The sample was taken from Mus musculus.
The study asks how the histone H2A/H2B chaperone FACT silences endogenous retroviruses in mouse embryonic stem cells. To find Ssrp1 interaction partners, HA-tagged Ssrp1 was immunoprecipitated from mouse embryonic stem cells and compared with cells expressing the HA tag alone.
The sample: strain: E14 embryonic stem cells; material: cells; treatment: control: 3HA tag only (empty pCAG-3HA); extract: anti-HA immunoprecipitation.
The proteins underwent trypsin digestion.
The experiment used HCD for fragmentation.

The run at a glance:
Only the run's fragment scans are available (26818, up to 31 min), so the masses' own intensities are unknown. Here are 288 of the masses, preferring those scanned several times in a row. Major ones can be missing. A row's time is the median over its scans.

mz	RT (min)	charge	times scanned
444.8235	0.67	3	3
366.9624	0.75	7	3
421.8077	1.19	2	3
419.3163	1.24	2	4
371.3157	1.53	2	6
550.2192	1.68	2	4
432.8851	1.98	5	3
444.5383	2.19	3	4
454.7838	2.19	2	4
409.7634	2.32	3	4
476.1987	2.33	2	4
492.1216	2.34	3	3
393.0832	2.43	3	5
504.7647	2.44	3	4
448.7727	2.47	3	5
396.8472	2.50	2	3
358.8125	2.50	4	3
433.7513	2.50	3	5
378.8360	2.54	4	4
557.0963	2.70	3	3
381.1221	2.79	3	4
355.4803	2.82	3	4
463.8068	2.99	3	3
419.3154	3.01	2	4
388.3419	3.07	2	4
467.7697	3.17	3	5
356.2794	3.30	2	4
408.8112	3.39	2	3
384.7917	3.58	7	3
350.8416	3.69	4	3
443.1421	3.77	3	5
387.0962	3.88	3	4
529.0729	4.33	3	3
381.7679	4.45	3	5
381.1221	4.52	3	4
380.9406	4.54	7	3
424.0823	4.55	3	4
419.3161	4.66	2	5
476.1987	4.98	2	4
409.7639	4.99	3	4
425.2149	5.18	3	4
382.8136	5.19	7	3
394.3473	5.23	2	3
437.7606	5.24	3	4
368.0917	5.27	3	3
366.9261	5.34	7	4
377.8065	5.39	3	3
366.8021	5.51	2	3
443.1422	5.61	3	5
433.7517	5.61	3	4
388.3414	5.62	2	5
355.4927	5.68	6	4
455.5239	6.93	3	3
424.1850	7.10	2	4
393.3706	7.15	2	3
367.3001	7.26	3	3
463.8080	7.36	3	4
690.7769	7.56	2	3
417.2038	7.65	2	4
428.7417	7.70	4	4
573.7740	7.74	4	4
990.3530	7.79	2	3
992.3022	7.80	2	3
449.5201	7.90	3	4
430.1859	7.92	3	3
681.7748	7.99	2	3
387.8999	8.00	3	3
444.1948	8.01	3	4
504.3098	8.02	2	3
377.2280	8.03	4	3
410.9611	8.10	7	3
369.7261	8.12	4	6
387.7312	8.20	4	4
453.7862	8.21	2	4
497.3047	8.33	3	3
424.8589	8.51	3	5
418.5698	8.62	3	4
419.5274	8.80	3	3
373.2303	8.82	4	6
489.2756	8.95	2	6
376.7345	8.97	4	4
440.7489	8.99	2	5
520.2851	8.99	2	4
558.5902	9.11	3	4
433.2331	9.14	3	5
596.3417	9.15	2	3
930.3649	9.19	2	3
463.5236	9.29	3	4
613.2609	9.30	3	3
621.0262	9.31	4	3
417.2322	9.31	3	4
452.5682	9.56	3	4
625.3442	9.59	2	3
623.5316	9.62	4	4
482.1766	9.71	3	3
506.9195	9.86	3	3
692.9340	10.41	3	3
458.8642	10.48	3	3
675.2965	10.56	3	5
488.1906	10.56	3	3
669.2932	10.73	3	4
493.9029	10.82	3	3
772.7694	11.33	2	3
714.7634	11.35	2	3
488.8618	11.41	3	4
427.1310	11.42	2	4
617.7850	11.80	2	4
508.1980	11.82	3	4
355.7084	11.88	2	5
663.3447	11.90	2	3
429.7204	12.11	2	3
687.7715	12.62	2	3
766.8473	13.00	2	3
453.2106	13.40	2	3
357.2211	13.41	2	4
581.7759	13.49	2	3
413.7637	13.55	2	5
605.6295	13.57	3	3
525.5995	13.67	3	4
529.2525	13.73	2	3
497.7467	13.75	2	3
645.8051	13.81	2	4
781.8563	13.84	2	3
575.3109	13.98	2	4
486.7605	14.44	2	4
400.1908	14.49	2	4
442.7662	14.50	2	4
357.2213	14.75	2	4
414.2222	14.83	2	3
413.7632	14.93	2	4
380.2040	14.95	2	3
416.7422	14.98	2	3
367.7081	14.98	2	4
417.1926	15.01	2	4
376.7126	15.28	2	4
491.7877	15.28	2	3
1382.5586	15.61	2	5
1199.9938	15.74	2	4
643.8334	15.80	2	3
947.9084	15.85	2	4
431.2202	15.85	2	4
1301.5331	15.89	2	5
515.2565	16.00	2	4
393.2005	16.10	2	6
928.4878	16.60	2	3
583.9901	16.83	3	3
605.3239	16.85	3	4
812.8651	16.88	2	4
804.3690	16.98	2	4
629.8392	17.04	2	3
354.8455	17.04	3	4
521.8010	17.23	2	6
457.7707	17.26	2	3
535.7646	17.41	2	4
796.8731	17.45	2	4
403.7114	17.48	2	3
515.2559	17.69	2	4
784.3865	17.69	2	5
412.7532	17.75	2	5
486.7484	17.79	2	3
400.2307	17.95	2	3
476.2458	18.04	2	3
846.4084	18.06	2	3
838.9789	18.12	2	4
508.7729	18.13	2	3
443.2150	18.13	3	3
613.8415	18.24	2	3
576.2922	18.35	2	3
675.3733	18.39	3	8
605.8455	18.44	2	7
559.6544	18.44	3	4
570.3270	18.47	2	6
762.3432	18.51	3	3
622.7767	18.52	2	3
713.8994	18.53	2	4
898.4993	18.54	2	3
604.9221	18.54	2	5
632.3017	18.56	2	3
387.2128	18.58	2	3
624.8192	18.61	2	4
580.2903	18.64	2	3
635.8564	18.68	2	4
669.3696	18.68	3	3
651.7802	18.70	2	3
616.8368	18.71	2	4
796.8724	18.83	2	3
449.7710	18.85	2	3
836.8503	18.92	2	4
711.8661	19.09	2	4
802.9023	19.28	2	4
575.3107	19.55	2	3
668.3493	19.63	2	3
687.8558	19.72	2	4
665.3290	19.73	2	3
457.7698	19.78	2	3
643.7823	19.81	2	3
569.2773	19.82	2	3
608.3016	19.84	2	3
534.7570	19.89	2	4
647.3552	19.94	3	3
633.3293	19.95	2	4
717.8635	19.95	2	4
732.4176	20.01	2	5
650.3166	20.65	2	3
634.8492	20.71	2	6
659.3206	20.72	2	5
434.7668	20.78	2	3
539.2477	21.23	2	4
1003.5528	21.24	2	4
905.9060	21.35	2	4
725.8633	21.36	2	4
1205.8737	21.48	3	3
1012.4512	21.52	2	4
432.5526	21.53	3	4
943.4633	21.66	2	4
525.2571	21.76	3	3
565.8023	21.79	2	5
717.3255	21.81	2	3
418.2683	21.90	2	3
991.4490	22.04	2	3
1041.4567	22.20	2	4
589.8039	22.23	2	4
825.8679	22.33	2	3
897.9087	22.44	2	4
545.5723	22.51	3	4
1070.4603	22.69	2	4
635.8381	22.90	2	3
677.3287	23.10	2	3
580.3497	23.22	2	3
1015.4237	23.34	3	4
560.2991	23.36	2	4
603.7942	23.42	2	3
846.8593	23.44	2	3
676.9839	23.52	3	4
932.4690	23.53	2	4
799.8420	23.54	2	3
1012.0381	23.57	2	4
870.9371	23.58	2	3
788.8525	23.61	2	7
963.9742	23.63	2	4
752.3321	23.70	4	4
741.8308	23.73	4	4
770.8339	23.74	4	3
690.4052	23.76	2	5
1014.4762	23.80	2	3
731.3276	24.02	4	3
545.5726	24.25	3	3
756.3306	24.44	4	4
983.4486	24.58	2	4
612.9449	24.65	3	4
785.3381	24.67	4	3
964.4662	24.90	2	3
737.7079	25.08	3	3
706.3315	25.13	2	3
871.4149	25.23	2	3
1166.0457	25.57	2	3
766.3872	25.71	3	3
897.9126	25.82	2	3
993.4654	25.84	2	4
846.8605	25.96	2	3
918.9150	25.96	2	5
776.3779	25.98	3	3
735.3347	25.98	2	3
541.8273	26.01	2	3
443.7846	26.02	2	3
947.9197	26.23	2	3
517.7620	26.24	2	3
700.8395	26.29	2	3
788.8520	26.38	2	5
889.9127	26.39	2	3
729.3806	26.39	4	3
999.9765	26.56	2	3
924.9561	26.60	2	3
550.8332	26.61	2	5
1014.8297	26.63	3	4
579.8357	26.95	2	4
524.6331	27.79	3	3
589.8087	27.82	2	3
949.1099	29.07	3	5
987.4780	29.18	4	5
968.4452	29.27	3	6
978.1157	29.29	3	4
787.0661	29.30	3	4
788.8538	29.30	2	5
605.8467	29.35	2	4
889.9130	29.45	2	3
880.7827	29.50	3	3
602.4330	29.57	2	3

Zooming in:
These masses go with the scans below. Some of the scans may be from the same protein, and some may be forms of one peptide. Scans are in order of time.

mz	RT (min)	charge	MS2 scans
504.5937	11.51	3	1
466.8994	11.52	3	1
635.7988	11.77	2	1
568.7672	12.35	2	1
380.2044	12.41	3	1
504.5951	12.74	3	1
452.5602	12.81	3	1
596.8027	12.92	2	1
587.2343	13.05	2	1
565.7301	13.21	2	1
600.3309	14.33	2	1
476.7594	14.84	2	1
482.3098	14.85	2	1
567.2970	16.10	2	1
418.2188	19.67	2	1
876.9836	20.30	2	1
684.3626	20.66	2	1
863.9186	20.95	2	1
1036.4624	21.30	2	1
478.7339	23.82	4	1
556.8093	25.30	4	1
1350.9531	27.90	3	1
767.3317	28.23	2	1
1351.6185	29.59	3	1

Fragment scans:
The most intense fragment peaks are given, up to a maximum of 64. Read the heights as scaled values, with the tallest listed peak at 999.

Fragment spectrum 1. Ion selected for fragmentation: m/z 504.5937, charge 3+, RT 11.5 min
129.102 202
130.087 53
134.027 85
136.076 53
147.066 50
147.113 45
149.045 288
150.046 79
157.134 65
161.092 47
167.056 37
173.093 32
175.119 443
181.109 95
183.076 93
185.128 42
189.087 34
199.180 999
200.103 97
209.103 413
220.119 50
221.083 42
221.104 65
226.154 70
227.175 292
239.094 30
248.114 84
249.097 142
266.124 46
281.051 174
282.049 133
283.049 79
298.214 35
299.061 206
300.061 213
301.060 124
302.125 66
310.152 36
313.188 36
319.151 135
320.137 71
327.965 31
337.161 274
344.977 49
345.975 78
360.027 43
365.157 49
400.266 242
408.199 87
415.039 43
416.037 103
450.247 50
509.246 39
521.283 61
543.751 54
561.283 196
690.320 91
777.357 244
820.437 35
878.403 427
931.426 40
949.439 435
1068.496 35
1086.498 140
Interpretation: LLAQHATSEC[+58.0055]PKR 90%
Protein: TNF receptor-associated factor 4 (Traf4, Q61382)
Peak identities: {"LA-CO internal": 157.134, "TS-CO internal": 161.092, "AT internal": 173.093, "y1": 175.119, "HA-CO internal": 181.109, "LA internal": 185.128, "TS internal": 189.087, "a2": 199.180, "AQ internal": 200.103, "HA internal": 209.103, "PK internal": 226.154, "b2": 227.175, "QH internal": 266.124, "b3": 298.214, "HAT internal": 310.152, "LAQ internal": 313.188, "AQH internal": 337.161, "y3": 400.266, "AQHA internal": 408.199, "LAQH internal": 450.247, "y9^2": 543.751, "y4": 561.283, "y5": 690.320, "y6": 777.357, "y7": 878.403, "y8-H2O": 931.426, "y8": 949.439, "y9-H2O": 1068.496, "y9": 1086.498}

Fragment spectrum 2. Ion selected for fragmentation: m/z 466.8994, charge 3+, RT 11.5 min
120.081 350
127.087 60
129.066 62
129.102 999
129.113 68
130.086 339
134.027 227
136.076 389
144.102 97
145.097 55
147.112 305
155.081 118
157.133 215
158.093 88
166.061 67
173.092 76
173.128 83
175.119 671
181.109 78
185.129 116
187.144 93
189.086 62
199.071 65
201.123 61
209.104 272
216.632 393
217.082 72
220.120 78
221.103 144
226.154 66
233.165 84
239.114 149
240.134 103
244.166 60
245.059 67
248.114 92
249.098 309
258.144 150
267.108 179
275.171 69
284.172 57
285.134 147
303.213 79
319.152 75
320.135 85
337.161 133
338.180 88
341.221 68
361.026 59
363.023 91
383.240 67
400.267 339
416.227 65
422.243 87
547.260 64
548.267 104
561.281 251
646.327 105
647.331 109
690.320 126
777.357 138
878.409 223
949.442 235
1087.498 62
Against scan 1, the neutral mass is about 113.08 Da lighter. Recurring here: that scan's y1, y3, y4, y5, y6, y7 and y8. Moved by the same mass: scan 1's b3 to 185.129 (b2 here).
Interpretation: LAQHATSEC[+58.0055]PKR 90%
Protein: TNF receptor-associated factor 4 (Traf4, Q61382)
Peak identities: {"immonium R": 129.113, "a2": 157.133, "y1-NH3": 158.093, "y1": 175.119, "b2": 185.129, "y2": 303.213, "AQH internal": 337.161, "y3-NH3": 383.240, "y3": 400.267, "y4": 561.281, "y5": 690.320, "y6": 777.357, "y7": 878.409, "y8": 949.442}

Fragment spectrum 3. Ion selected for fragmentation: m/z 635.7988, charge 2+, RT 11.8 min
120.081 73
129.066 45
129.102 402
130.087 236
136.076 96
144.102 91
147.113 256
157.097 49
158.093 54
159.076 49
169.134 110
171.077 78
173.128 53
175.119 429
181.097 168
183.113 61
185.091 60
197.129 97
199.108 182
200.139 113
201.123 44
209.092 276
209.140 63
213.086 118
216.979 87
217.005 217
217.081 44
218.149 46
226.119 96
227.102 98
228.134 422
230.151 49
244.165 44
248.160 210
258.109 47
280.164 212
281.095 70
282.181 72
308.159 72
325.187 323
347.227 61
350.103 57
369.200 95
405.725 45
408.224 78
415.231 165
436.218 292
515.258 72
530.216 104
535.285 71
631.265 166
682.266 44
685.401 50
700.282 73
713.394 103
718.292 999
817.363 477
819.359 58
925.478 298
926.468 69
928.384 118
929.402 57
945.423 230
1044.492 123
Interpretation: EPVQVSTC[+58.0055]GHR 90%
Protein: TNF receptor-associated factor 4 (Traf4, Q61382)
Peak identities: {"y1-NH3": 158.093, "PV-CO internal": 169.134, "y1": 175.119, "PV internal": 197.129, "a2": 199.108, "VQ-CO internal": 200.139, "b2-H2O": 209.092, "b2": 227.102, "VQ internal": 228.134, "b3-H2O": 308.159, "PVQ internal": 325.187, "STC[+58.0055] internal": 350.103, "y3": 369.200, "b4-H2O": 436.218, "y4": 530.216, "b5-H2O": 535.285, "y5": 631.265, "y6-H2O": 700.282, "y6": 718.292, "y7": 817.363, "y8": 945.423, "y9": 1044.492}

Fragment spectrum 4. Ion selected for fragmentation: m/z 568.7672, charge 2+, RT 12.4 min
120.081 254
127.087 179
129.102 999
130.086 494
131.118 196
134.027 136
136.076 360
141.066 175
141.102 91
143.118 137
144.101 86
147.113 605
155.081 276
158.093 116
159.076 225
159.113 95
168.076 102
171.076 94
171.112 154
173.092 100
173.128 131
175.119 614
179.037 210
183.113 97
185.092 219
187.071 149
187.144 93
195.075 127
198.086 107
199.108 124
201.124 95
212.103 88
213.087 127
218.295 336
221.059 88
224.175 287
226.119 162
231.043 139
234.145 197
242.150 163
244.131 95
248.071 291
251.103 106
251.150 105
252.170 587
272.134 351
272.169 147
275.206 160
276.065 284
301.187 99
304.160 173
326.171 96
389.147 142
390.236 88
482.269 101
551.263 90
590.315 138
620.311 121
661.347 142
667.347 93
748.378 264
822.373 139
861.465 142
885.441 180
Interpretation: NC[+58.0055]LSAAEDKK 90%
Protein: Core histone macro-H2A.2 (Macroh2a2, Q8CCK0)
Peak identities: {"y1-H2O": 129.102, "y1-NH3": 130.086, "y1": 147.113, "a2": 248.071, "y2": 275.206, "b2": 276.065, "b3": 389.147, "y3": 390.236, "y5": 590.315, "y6": 661.347, "y7": 748.378, "y8": 861.465}

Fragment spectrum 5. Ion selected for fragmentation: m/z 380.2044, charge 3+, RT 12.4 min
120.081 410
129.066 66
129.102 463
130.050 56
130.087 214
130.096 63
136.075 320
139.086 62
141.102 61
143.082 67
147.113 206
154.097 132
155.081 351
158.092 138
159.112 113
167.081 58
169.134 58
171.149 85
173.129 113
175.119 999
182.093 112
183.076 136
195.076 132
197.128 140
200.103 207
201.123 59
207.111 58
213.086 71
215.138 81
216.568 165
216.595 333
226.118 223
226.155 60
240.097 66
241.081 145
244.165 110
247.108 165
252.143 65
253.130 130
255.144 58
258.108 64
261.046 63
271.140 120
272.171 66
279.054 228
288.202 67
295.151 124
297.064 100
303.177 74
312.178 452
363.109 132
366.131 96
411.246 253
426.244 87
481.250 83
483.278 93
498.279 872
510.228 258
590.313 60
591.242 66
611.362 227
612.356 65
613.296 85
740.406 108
Interpretation: QAAQELSVHR 99%
Protein: Protein timeless homolog (Timeless, Q9R1X4)
Peak identities: {"AA internal": 143.082, "y1-NH3": 158.092, "LS-CO internal": 173.129, "y1": 175.119, "b2-H2O": 182.093, "b2-NH3": 183.076, "b2": 200.103, "LS internal": 201.123, "QE-H2O internal": 240.097, "b3-H2O": 253.130, "QE internal": 258.108, "b3": 271.140, "y2-NH3": 295.151, "y2": 312.178, "y3": 411.246, "y4-NH3": 481.250, "y4": 498.279, "b5-H2O": 510.228, "y5": 611.362, "y6": 740.406}

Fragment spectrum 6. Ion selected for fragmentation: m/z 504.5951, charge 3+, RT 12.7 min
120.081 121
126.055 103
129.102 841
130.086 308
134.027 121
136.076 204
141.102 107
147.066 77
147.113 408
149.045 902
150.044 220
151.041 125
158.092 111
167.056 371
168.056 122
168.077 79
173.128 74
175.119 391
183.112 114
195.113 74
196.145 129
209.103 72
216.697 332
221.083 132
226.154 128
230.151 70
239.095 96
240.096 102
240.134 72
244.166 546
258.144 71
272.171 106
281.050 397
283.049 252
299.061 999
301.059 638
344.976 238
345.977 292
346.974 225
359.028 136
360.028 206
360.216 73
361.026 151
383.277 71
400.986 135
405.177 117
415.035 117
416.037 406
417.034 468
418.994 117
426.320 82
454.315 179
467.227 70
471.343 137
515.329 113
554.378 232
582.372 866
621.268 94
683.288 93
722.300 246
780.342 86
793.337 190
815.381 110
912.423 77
Interpretation: RLLAQHATSEC[+58.0055]PK 90%
Protein: TNF receptor-associated factor 4 (Traf4, Q61382)
Peak identities: {"y1-H2O": 129.102, "y1-NH3": 130.086, "y1": 147.113, "y2-H2O": 226.154, "y2": 244.166, "b6^2": 360.216, "b3": 383.277, "y3": 405.177, "a4": 426.320, "b4": 454.315, "a5": 554.378, "b5": 582.372, "y6": 722.300, "y7": 793.337}

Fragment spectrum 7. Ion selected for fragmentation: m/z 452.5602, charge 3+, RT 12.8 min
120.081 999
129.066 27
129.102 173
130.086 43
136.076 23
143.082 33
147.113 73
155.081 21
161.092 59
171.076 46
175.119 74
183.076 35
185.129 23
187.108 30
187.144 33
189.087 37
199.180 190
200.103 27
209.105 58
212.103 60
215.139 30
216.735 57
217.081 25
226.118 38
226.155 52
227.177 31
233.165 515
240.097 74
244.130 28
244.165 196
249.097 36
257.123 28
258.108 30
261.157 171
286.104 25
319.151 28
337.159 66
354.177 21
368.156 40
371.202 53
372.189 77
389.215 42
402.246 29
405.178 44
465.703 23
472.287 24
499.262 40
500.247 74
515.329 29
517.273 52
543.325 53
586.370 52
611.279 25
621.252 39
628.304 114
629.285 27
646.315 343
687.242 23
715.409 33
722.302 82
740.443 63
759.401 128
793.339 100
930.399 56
Against scan 1, the neutral mass is about 156.10 Da lighter. Recurring here: that scan's b2. Shifted by that mass: scan 1's y3 to 244.165 (y2 here), y4 to 405.178 (y3 here), y6 to 621.252 (y5 here), y7 to 722.302 (y6 here), y8 to 793.339 (y7 here).
Interpretation: LLAQHATSEC[+58.0055]PK 90%
Protein: TNF receptor-associated factor 4 (Traf4, Q61382)
Peak identities: {"y1-H2O": 129.102, "y1-NH3": 130.086, "y1": 147.113, "a2": 199.180, "y2-H2O": 226.155, "b2": 227.177, "y2": 244.165, "y3": 405.178, "y8^2": 465.703, "y5": 621.252, "y6": 722.302, "y7": 793.339, "y8": 930.399}
Probable second peptide in the scan: TSEALVQR, 2+, precursor 452.25. Ions: y1 175.119, b2 189.087, y3 402.246, y4 515.329, y5 586.370, y6 715.409

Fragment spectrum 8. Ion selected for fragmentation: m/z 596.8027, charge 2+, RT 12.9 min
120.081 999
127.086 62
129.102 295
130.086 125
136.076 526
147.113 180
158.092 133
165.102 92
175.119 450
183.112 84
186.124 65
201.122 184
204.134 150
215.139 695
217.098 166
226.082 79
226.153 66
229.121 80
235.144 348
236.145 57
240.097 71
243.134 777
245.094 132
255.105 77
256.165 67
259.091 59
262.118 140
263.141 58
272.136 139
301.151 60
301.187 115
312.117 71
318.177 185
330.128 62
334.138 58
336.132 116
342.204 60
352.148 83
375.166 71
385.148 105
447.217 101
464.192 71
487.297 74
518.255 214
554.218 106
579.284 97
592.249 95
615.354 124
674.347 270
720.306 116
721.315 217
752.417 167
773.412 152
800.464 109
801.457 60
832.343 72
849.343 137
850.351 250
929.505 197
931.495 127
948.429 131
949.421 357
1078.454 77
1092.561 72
Interpretation: FNGTVK[+27.9949]AENGK 90%
Protein: Glyceraldehyde-3-phosphate dehydrogenase (Gapdh, P16858)
Peak identities: {"immonium F": 120.081, "y1-H2O": 129.102, "y1-NH3": 130.086, "y1": 147.113, "y2-H2O": 186.124, "y2": 204.134, "b2-NH3": 245.094, "b2": 262.118, "y3-NH3": 301.151, "y3": 318.177, "y4": 447.217, "y5": 518.255, "y6": 674.347, "y7": 773.412, "y9": 931.495}

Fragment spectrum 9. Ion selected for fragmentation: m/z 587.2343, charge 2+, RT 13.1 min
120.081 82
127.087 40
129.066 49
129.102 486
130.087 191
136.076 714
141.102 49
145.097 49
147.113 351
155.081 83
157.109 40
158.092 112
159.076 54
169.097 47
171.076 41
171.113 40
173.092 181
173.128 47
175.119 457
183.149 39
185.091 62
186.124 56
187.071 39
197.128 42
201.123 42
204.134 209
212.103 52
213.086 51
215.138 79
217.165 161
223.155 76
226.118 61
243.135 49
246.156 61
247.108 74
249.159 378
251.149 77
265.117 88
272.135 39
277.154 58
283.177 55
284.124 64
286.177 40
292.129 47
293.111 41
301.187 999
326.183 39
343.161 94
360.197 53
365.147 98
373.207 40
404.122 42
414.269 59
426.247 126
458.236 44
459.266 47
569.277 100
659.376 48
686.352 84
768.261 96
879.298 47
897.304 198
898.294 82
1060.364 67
Interpretation: LYEC[+58.0055]NQC[+58.0055]GK 85%; alternatively IYEC[+58.0055]NQC[+58.0055]GK 5%
The sequence fits with Ile and with Leu.
Protein: Zinc finger protein 997 (Zfp997, A0A571BGF1)
Peak identities for the first candidate: {"y1-H2O": 129.102, "y1-NH3": 130.087, "immonium Y": 136.076, "y1": 147.113, "y2-H2O": 186.124, "y2": 204.134, "y4^2": 247.108, "a2": 249.159, "b2": 277.154, "y3": 365.147, "C[+58.0055]NQ internal": 404.122, "y6": 768.261, "y7-H2O": 879.298, "y7": 897.304, "y8": 1060.364}

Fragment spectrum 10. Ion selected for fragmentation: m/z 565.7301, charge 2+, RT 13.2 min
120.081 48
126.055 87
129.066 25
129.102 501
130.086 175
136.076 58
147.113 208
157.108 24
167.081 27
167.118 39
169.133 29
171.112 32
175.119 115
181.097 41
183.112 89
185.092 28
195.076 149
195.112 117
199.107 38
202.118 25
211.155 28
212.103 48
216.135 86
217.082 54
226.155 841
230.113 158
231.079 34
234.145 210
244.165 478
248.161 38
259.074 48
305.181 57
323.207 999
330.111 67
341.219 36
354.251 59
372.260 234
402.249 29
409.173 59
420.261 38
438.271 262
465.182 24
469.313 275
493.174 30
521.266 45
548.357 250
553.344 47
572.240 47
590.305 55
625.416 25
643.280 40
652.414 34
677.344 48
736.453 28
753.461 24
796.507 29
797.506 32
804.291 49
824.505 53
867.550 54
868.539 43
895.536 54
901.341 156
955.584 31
Interpretation: TQPC[+58.0055]AYC[+58.0055]TK 90%
Protein: TNF receptor-associated factor 4 (Traf4, Q61382)
Peak identities: {"y1-H2O": 129.102, "y1-NH3": 130.086, "immonium Y": 136.076, "y1": 147.113, "a2": 202.118, "b2-H2O": 212.103, "b2": 230.113, "y2": 248.161, "y3": 409.173, "y4": 572.240, "y5": 643.280, "y6": 804.291, "y7": 901.341}

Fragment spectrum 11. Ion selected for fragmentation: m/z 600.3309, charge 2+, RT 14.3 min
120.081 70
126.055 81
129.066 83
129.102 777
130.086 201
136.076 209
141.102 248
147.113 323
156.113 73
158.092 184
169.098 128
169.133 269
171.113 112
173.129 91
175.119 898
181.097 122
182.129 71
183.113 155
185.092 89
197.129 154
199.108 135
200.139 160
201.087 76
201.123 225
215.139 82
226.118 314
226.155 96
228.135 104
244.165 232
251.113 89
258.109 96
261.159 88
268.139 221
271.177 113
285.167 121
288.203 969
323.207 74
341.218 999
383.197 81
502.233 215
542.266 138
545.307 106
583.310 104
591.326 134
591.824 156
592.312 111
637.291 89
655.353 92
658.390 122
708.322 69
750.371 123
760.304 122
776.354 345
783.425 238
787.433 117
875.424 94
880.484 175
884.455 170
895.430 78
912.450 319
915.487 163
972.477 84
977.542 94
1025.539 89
Interpretation: QRQELQELR 99%
Protein: TNF receptor-associated factor 4 (Traf4, Q61382)
Peak identities: {"y1-NH3": 158.092, "y1": 175.119, "b2-NH3": 268.139, "y2-NH3": 271.177, "b2": 285.167, "y2": 288.203, "b4": 542.266, "y4": 545.307, "prec-H2O^2": 591.326, "prec-NH3^2": 591.824, "b5": 655.353, "y5": 658.390, "y6": 787.433, "a7": 884.455, "b7-NH3": 895.430, "b7": 912.450, "y7": 915.487, "b8": 1025.539}

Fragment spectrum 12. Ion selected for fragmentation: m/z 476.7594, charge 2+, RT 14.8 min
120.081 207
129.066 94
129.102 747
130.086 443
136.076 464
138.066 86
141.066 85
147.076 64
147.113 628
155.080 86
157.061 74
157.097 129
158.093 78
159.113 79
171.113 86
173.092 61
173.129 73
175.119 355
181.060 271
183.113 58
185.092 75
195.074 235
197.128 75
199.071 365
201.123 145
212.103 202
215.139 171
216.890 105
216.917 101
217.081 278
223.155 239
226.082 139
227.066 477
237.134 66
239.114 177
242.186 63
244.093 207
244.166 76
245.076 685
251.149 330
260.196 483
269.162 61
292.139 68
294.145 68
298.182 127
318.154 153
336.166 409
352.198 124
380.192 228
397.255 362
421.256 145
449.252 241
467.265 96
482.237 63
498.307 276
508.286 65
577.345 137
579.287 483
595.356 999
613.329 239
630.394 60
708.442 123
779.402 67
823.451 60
Interpretation: EDLPTHLK 99%
Protein: TNF receptor-associated factor 4 (Traf4, Q61382)
Peak identities: {"y1-H2O": 129.102, "y1-NH3": 130.086, "y1": 147.113, "a2": 217.081, "b2-H2O": 227.066, "y2-H2O": 242.186, "b2": 245.076, "y2": 260.196, "y5^2": 298.182, "PTH-H2O internal": 318.154, "PTH internal": 336.166, "THL internal": 352.198, "y3": 397.255, "LPTH internal": 449.252, "y4": 498.307, "y5-H2O": 577.345, "y5": 595.356, "y6": 708.442}

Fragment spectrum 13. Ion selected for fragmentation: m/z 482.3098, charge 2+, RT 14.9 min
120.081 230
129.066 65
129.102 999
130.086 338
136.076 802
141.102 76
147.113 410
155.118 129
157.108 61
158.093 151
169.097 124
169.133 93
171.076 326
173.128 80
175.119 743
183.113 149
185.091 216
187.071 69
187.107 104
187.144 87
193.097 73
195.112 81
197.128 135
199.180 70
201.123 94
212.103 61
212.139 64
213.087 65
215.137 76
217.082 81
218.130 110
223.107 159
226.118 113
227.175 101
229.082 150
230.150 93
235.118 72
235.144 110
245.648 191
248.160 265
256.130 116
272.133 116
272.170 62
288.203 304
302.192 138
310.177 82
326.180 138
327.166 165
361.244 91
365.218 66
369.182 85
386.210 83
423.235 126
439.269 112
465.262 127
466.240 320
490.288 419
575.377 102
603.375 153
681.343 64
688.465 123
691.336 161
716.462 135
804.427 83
Interpretation: RVPHLLTK 98%
Protein: ATPase family gene 2 protein homolog A (Afg2a, Q3UMC0)
Peak identities: {"y1-H2O": 129.102, "y1-NH3": 130.086, "y1": 147.113, "y2-H2O": 230.150, "b4^2": 245.648, "y2": 248.160, "b5^2": 302.192, "y3": 361.244, "b4": 490.288, "a5": 575.377, "b5": 603.375, "a6": 688.465, "b6": 716.462}

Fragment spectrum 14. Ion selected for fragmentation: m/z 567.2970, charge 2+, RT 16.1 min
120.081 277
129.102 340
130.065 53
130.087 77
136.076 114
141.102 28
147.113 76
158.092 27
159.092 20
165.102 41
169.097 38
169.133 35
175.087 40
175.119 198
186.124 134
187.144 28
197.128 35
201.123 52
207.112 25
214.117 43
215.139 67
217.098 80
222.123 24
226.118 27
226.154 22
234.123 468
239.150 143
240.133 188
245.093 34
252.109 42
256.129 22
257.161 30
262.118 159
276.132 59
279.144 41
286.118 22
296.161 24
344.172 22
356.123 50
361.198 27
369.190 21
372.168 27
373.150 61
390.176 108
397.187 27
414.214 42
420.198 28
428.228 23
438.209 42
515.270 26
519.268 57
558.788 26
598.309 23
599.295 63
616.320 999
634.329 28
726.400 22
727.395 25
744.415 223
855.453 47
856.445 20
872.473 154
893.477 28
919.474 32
Interpretation: NFQKPGTWR 99%
Protein: TNF receptor-associated factor 4 (Traf4, Q61382)
Peak identities: {"immonium F": 120.081, "y1-NH3": 158.092, "immonium W": 159.092, "y1": 175.119, "KP internal": 226.154, "a2": 234.123, "b2-NH3": 245.093, "PGT internal": 256.129, "QK internal": 257.161, "b2": 262.118, "FQ internal": 276.132, "y2-NH3": 344.172, "y2": 361.198, "b3-H2O": 372.168, "b3-NH3": 373.150, "b3": 390.176, "y7-NH3^2": 428.228, "y4": 519.268, "y5-NH3": 599.295, "y5": 616.320, "y6-H2O": 726.400, "y6-NH3": 727.395, "y6": 744.415, "y7-NH3": 855.453, "y7": 872.473}

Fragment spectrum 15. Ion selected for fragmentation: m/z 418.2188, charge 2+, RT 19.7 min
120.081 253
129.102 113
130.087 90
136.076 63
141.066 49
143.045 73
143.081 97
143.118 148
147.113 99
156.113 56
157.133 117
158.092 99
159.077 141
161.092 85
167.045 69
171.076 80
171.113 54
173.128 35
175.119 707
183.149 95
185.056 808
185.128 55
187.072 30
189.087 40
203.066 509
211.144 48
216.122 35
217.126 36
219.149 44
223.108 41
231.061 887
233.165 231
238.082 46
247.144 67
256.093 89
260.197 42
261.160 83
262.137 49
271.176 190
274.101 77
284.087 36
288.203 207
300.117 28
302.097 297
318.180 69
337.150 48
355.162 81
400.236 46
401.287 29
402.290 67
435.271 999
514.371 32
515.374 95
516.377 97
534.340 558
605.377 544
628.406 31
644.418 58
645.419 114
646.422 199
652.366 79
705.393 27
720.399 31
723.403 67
Interpretation: DDAVFIR 99%
Protein: TNF receptor-associated factor 4 (Traf4, Q61382)
Peak identities: {"immonium F": 120.081, "AV-CO internal": 143.118, "y1-NH3": 158.092, "DA-CO internal": 159.077, "AV internal": 171.113, "y1": 175.119, "DA internal": 187.072, "a2": 203.066, "VF-CO internal": 219.149, "b2": 231.061, "FI-CO internal": 233.165, "VF internal": 247.144, "FI internal": 261.160, "y2-NH3": 271.176, "a3": 274.101, "b3-H2O": 284.087, "y2": 288.203, "b3": 302.097, "AVF internal": 318.180, "y3": 435.271, "y4": 534.340, "y5": 605.377, "y6": 720.399}

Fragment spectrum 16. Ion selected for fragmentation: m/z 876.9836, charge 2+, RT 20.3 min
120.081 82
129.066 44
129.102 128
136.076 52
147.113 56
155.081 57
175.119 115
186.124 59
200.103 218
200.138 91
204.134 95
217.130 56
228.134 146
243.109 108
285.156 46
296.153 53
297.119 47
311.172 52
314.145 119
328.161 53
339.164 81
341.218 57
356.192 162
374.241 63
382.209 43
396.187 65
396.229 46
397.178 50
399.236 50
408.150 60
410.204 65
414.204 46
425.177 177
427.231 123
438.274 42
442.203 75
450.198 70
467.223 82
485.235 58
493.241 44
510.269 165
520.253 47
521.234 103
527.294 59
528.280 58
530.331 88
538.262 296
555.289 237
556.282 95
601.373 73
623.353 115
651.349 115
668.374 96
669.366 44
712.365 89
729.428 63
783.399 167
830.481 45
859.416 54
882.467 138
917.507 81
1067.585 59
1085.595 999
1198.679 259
Interpretation: GAAQNIIPASTGAAK[+27.9949]AVGK 90%
Protein: Glyceraldehyde-3-phosphate dehydrogenase (Gapdh, P16858)
Peak identities: {"b2": 129.066, "y1-H2O": 129.102, "y1": 147.113, "y2-H2O": 186.124, "b3": 200.103, "NI-CO internal": 200.138, "y2": 204.134, "NI internal": 228.134, "QN internal": 243.109, "AQN internal": 314.145, "b4": 328.161, "NII internal": 341.218, "QNI internal": 356.192, "y4": 374.241, "b5-NH3": 425.177, "AQNI internal": 427.231, "NIIP internal": 438.274, "b5": 442.203, "PASTGA internal": 485.235, "a6": 527.294, "y5": 530.331, "b6-NH3": 538.262, "b6": 555.289, "y6": 601.373, "b7-NH3": 651.349, "b7": 668.374, "y8": 729.428, "y9": 830.481, "y10": 917.507, "y12-H2O": 1067.585, "y12": 1085.595, "y13": 1198.679}

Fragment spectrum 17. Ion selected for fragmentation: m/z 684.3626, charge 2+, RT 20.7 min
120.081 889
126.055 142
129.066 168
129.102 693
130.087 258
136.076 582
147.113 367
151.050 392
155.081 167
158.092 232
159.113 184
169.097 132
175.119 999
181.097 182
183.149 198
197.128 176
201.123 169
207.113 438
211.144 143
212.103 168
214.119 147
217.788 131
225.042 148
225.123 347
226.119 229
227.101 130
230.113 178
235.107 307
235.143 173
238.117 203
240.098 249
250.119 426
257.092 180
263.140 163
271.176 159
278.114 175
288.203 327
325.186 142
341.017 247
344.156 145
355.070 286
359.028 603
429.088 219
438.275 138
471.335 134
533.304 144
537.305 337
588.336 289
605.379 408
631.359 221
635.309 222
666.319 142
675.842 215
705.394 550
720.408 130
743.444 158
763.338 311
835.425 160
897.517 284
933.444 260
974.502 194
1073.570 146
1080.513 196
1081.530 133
Against scan 15, this peptide measures about 532.29 Da heavier. Shared peaks include scan 15's y1, y2, y5 and y6. Moved by the same mass: scan 15's b2 to 763.338 (b6 here).
Interpretation: NYVRDDAVFIR 90%
Protein: TNF receptor-associated factor 4 (Traf4, Q61382)
Peak identities: {"immonium F": 120.081, "immonium Y": 136.076, "y1-NH3": 158.092, "y1": 175.119, "a2": 250.119, "y2-NH3": 271.176, "b2": 278.114, "y2": 288.203, "y5": 605.379, "prec-NH3^2": 675.842, "y6": 720.408, "b6": 763.338, "y7": 835.425, "b8": 933.444, "y8-NH3": 974.502, "y9-NH3": 1073.570, "b9": 1080.513}

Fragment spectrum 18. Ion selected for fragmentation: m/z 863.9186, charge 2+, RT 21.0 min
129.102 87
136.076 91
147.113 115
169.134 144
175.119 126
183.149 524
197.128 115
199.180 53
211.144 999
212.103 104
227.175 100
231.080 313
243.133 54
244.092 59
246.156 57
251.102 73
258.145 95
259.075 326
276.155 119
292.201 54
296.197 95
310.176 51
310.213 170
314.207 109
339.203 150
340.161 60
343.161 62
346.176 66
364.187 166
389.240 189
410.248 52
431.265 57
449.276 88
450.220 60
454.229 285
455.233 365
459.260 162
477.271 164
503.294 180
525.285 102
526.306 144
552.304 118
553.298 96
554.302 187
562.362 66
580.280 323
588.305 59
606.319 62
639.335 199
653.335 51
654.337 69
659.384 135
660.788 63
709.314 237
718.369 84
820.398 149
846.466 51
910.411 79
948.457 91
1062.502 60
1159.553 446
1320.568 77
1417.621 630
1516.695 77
Interpretation: LPVPC[+58.0055]PNQC[+58.0055]GVGTVAR 90%
Protein: TNF receptor-associated factor 4 (Traf4, Q61382)
Peak identities: {"PV-CO internal": 169.134, "y1": 175.119, "a2": 183.149, "PV internal": 197.128, "b2": 211.144, "PN internal": 212.103, "PC[+58.0055]-CO internal": 231.080, "y2": 246.156, "VGT internal": 258.145, "PC[+58.0055] internal": 259.075, "b3-H2O": 292.201, "b3": 310.213, "PNQ internal": 340.161, "y5": 503.294, "y11^2": 580.280, "y7": 659.384, "y12^2": 660.788, "y13^2": 709.314, "y8": 820.398, "y9": 948.457, "y10": 1062.502, "y11": 1159.553, "y12": 1320.568, "y13": 1417.621, "y14": 1516.695}

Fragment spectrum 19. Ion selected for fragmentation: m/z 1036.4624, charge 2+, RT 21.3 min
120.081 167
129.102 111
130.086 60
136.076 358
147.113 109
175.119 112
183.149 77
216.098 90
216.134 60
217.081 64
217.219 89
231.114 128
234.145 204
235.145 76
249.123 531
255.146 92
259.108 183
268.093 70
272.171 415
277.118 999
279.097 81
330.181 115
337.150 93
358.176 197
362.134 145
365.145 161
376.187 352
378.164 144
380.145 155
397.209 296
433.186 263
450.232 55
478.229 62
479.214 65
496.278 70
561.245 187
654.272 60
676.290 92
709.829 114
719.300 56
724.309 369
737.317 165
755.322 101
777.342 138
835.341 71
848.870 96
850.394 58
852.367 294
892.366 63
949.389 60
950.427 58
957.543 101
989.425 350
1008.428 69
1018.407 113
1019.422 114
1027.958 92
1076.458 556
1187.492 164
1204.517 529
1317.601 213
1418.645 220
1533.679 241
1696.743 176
Interpretation: EFVYDTIQSHQYQC[+58.0055]PR 90%
Protein: TNF receptor-associated factor 4 (Traf4, Q61382)
Peak identities: {"immonium F": 120.081, "immonium Y": 136.076, "y1": 175.119, "QS internal": 216.098, "DT internal": 217.081, "a2": 249.123, "y2-NH3": 255.146, "b2-H2O": 259.108, "y2": 272.171, "b2": 277.118, "YD internal": 279.097, "b3-H2O": 358.176, "YDT-H2O internal": 362.134, "b3": 376.187, "VYD internal": 378.164, "YDT internal": 380.145, "y3": 433.186, "VYDT internal": 479.214, "y4": 561.245, "b5": 654.272, "y11^2": 709.829, "y5": 724.309, "b6-H2O": 737.317, "b6": 755.322, "y6-NH3": 835.341, "y13^2": 848.870, "b7-H2O": 850.394, "y6": 852.367, "b14-NH3^2": 892.366, "y7": 989.425, "prec-NH3^2": 1027.958, "y8": 1076.458, "y9-NH3": 1187.492, "y9": 1204.517, "y10": 1317.601, "y11": 1418.645, "y12": 1533.679, "y13": 1696.743}

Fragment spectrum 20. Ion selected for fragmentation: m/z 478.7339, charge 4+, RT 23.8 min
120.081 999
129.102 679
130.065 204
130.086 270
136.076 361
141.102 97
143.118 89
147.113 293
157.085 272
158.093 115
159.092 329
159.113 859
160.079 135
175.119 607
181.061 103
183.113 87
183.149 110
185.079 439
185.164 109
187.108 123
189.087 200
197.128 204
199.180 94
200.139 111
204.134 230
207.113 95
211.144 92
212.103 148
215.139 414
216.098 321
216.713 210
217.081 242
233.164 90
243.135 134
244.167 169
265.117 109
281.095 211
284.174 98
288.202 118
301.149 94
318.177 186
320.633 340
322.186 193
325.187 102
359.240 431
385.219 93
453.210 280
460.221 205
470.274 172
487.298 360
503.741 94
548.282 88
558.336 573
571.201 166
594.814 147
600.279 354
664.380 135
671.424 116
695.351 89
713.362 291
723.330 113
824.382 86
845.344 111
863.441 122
Interpretation: AKPNLEC[+58.0055]FSPAFYTHK picked at isotope +1 90%
Protein: TNF receptor-associated factor 4 (Traf4, Q61382)
Peak identities: {"immonium F": 120.081, "y1-H2O": 129.102, "y1-NH3": 130.086, "immonium Y": 136.076, "y1": 147.113, "b2-NH3": 183.113, "b2": 200.139, "y2": 284.174, "b6-H2O^2": 318.177, "PNL internal": 325.187, "y3": 385.219, "y4": 548.282, "b11-NH3^2": 600.279, "y5": 695.351, "y7": 863.441}

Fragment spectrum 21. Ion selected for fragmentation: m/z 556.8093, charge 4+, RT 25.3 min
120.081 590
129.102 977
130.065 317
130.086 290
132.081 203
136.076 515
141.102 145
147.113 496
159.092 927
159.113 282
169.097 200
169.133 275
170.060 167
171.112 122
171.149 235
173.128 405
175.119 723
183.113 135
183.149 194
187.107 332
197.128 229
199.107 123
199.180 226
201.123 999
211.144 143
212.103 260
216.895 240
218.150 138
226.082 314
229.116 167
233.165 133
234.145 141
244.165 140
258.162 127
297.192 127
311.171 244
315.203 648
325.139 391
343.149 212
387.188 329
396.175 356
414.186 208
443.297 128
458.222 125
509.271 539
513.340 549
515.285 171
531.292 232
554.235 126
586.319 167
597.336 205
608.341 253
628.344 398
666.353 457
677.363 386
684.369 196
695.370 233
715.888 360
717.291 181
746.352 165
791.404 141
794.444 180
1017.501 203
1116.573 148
Interpretation: VPTPNVSVVDLTC[+58.0055]RLEKPAK 90%
Protein: Glyceraldehyde-3-phosphate dehydrogenase (Gapdh, P16858)
Peak identities: {"y1-H2O": 129.102, "y1-NH3": 130.086, "y1": 147.113, "a2": 169.133, "b2": 197.128, "y2-NH3": 201.123, "y2": 218.150, "y3-H2O": 297.192, "PNV internal": 311.171, "y3": 315.203, "y4": 443.297, "b5": 509.271, "b6": 608.341, "y11^2": 666.353, "b7-H2O": 677.363, "b7": 695.370, "y12^2": 715.888, "b8": 794.444}

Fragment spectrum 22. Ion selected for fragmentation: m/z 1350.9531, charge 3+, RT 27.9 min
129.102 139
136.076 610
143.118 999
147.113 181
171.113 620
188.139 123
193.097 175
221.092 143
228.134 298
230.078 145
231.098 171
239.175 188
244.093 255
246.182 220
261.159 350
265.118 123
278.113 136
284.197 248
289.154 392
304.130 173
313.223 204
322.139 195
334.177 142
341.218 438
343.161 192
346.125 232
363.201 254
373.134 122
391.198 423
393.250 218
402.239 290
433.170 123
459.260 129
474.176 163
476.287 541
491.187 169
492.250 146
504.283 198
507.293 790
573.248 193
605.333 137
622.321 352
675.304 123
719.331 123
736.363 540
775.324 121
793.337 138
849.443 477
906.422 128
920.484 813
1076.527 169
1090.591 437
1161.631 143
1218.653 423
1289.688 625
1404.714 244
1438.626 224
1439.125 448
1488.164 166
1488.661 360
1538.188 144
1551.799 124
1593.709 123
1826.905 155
Interpretation: GILGYTEDQVVSC[+58.0055]DFNSNSHSSTFDAGAGIALNDNFVK 90%
Protein: Glyceraldehyde-3-phosphate dehydrogenase (Gapdh, P16858)
Peak identities: {"y1-H2O": 129.102, "immonium Y": 136.076, "a2": 143.118, "y1": 147.113, "b2": 171.113, "GY-CO internal": 193.097, "GY internal": 221.092, "QV internal": 228.134, "ND internal": 230.078, "TE internal": 231.098, "DQ internal": 244.093, "y2": 246.182, "YT internal": 265.118, "b3": 284.197, "GYT-H2O internal": 304.130, "a4": 313.223, "GYT internal": 322.139, "LGY internal": 334.177, "b4": 341.218, "DQV internal": 343.161, "TED internal": 346.125, "EDQ internal": 373.134, "y3": 393.250, "a5": 476.287, "NDNF internal": 491.187, "b5": 504.283, "y4": 507.293, "b6": 605.333, "y5": 622.321, "y6-NH3": 719.331, "y6": 736.363, "y7": 849.443, "y8": 920.484, "b10": 1076.527, "y10": 1090.591, "y11": 1161.631, "y12": 1218.653, "y13": 1289.688, "y14": 1404.714, "y27^2": 1438.626, "y27^2 M+1": 1439.125, "y28^2": 1488.164, "y28^2 M+1": 1488.661, "y18": 1826.905}

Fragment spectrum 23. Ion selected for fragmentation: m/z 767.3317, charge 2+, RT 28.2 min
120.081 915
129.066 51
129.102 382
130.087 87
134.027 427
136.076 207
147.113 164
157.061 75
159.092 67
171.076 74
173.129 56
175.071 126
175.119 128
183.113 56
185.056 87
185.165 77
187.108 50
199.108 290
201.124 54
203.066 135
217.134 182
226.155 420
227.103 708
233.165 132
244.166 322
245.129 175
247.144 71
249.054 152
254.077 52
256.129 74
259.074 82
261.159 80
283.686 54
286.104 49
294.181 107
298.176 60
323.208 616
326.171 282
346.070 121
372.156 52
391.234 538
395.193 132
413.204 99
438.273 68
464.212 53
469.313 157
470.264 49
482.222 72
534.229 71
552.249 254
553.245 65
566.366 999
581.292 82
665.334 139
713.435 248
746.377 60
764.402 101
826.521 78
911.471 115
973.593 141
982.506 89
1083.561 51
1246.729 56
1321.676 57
Interpretation: DSC[+58.0055]STAFVLC[+58.0055]PFK 90%
Protein: TNF receptor-associated factor 4 (Traf4, Q61382)
Peak identities: {"immonium F": 120.081, "y1-H2O": 129.102, "y1-NH3": 130.087, "y1": 147.113, "a2": 175.071, "b2-H2O": 185.056, "b2": 203.066, "y2": 294.181, "b3-H2O": 346.070, "y3": 391.234, "y4": 552.249, "y5": 665.334, "y6": 764.402, "y7": 911.471, "y8": 982.506, "y9": 1083.561}

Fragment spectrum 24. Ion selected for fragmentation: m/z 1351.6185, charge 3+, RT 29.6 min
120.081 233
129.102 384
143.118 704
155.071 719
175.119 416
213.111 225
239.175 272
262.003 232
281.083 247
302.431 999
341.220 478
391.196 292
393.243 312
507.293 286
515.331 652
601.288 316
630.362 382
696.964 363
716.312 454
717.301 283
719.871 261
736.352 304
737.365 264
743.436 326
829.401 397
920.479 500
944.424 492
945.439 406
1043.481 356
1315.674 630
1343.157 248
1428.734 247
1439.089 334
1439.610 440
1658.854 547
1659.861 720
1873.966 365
Interpretation: GILGYTEDQVVSC[+58.0055]DFNSNSHSSTFDAGAGIALNDNFVK picked at isotope +2 40%; alternatively GILGYTEDQVVSC[+58.0055]DFNSN[+0.9840]SHSSTFDAGAGIALNDNFVK picked at isotope +1 10%; alternatively GILGYTEDQVVSC[+58.0055]DFN[+0.9840]SNSHSSTFDAGAGIALNDNFVK picked at isotope +1 10%
Deamidation and a 13C precursor both add about 1 Da.
Protein: Glyceraldehyde-3-phosphate dehydrogenase (Gapdh, P16858), if the peptide is right
Peak identities for the first candidate: {"immonium F": 120.081, "y1-H2O": 129.102, "a2": 143.118, "b4": 341.220, "y3": 393.243, "y4": 507.293, "y6": 736.352, "y8": 920.479}

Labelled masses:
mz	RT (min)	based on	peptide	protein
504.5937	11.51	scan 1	LLAQHATSEC[+58.0055]PKR	Traf4
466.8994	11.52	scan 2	LAQHATSEC[+58.0055]PKR	Traf4
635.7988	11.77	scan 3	EPVQVSTC[+58.0055]GHR	Traf4
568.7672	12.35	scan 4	NC[+58.0055]LSAAEDKK	Macroh2a2
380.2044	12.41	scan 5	QAAQELSVHR	Timeless
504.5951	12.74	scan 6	RLLAQHATSEC[+58.0055]PK	Traf4
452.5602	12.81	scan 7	LLAQHATSEC[+58.0055]PK	Traf4
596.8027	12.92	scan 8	FNGTVK[+27.9949]AENGK	Gapdh
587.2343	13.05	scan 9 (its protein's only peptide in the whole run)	LYEC[+58.0055]NQC[+58.0055]GK	Zfp997 (rests on one peptide)
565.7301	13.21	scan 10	TQPC[+58.0055]AYC[+58.0055]TK	Traf4
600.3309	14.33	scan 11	QRQELQELR	Traf4
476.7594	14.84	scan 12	EDLPTHLK	Traf4
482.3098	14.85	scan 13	RVPHLLTK	Afg2a
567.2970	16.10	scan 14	NFQKPGTWR	Traf4
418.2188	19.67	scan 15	DDAVFIR	Traf4
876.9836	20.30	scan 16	GAAQNIIPASTGAAK[+27.9949]AVGK	Gapdh
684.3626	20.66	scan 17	NYVRDDAVFIR	Traf4
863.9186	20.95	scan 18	LPVPC[+58.0055]PNQC[+58.0055]GVGTVAR	Traf4
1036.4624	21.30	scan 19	EFVYDTIQSHQYQC[+58.0055]PR	Traf4
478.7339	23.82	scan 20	AKPNLEC[+58.0055]FSPAFYTHK picked at isotope +1	Traf4
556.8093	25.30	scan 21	VPTPNVSVVDLTC[+58.0055]RLEKPAK	Gapdh
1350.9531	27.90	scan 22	GILGYTEDQVVSC[+58.0055]DFNSNSHSSTFDAGAGIALNDNFVK	Gapdh
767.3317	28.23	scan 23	DSC[+58.0055]STAFVLC[+58.0055]PFK	Traf4
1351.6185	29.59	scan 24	GILGYTEDQVVSC[+58.0055]DFNSNSHSSTFDAGAGIALNDNFVK picked at isotope +2 (only a guess)	Gapdh, if the peptide is right

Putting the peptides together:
- Scans 1, 2, 3, 6, 7, 10, 11, 12, 14, 15, 17, 18, 19, 20 and 23: 15 peptides of TNF receptor-associated factor 4 (Traf4, Q61382). These scans cover residues 27-37, 178-253, 288-296, 326-341, 416-424 and 449-459 of its 470 residues.
- Scans 8, 16, 21 and 22: 4 peptides of Glyceraldehyde-3-phosphate dehydrogenase (Gapdh, P16858). These scans cover residues 54-64, 199-217, 233-252 and 270-307 of its 333 residues. Scan 24 may belong here too.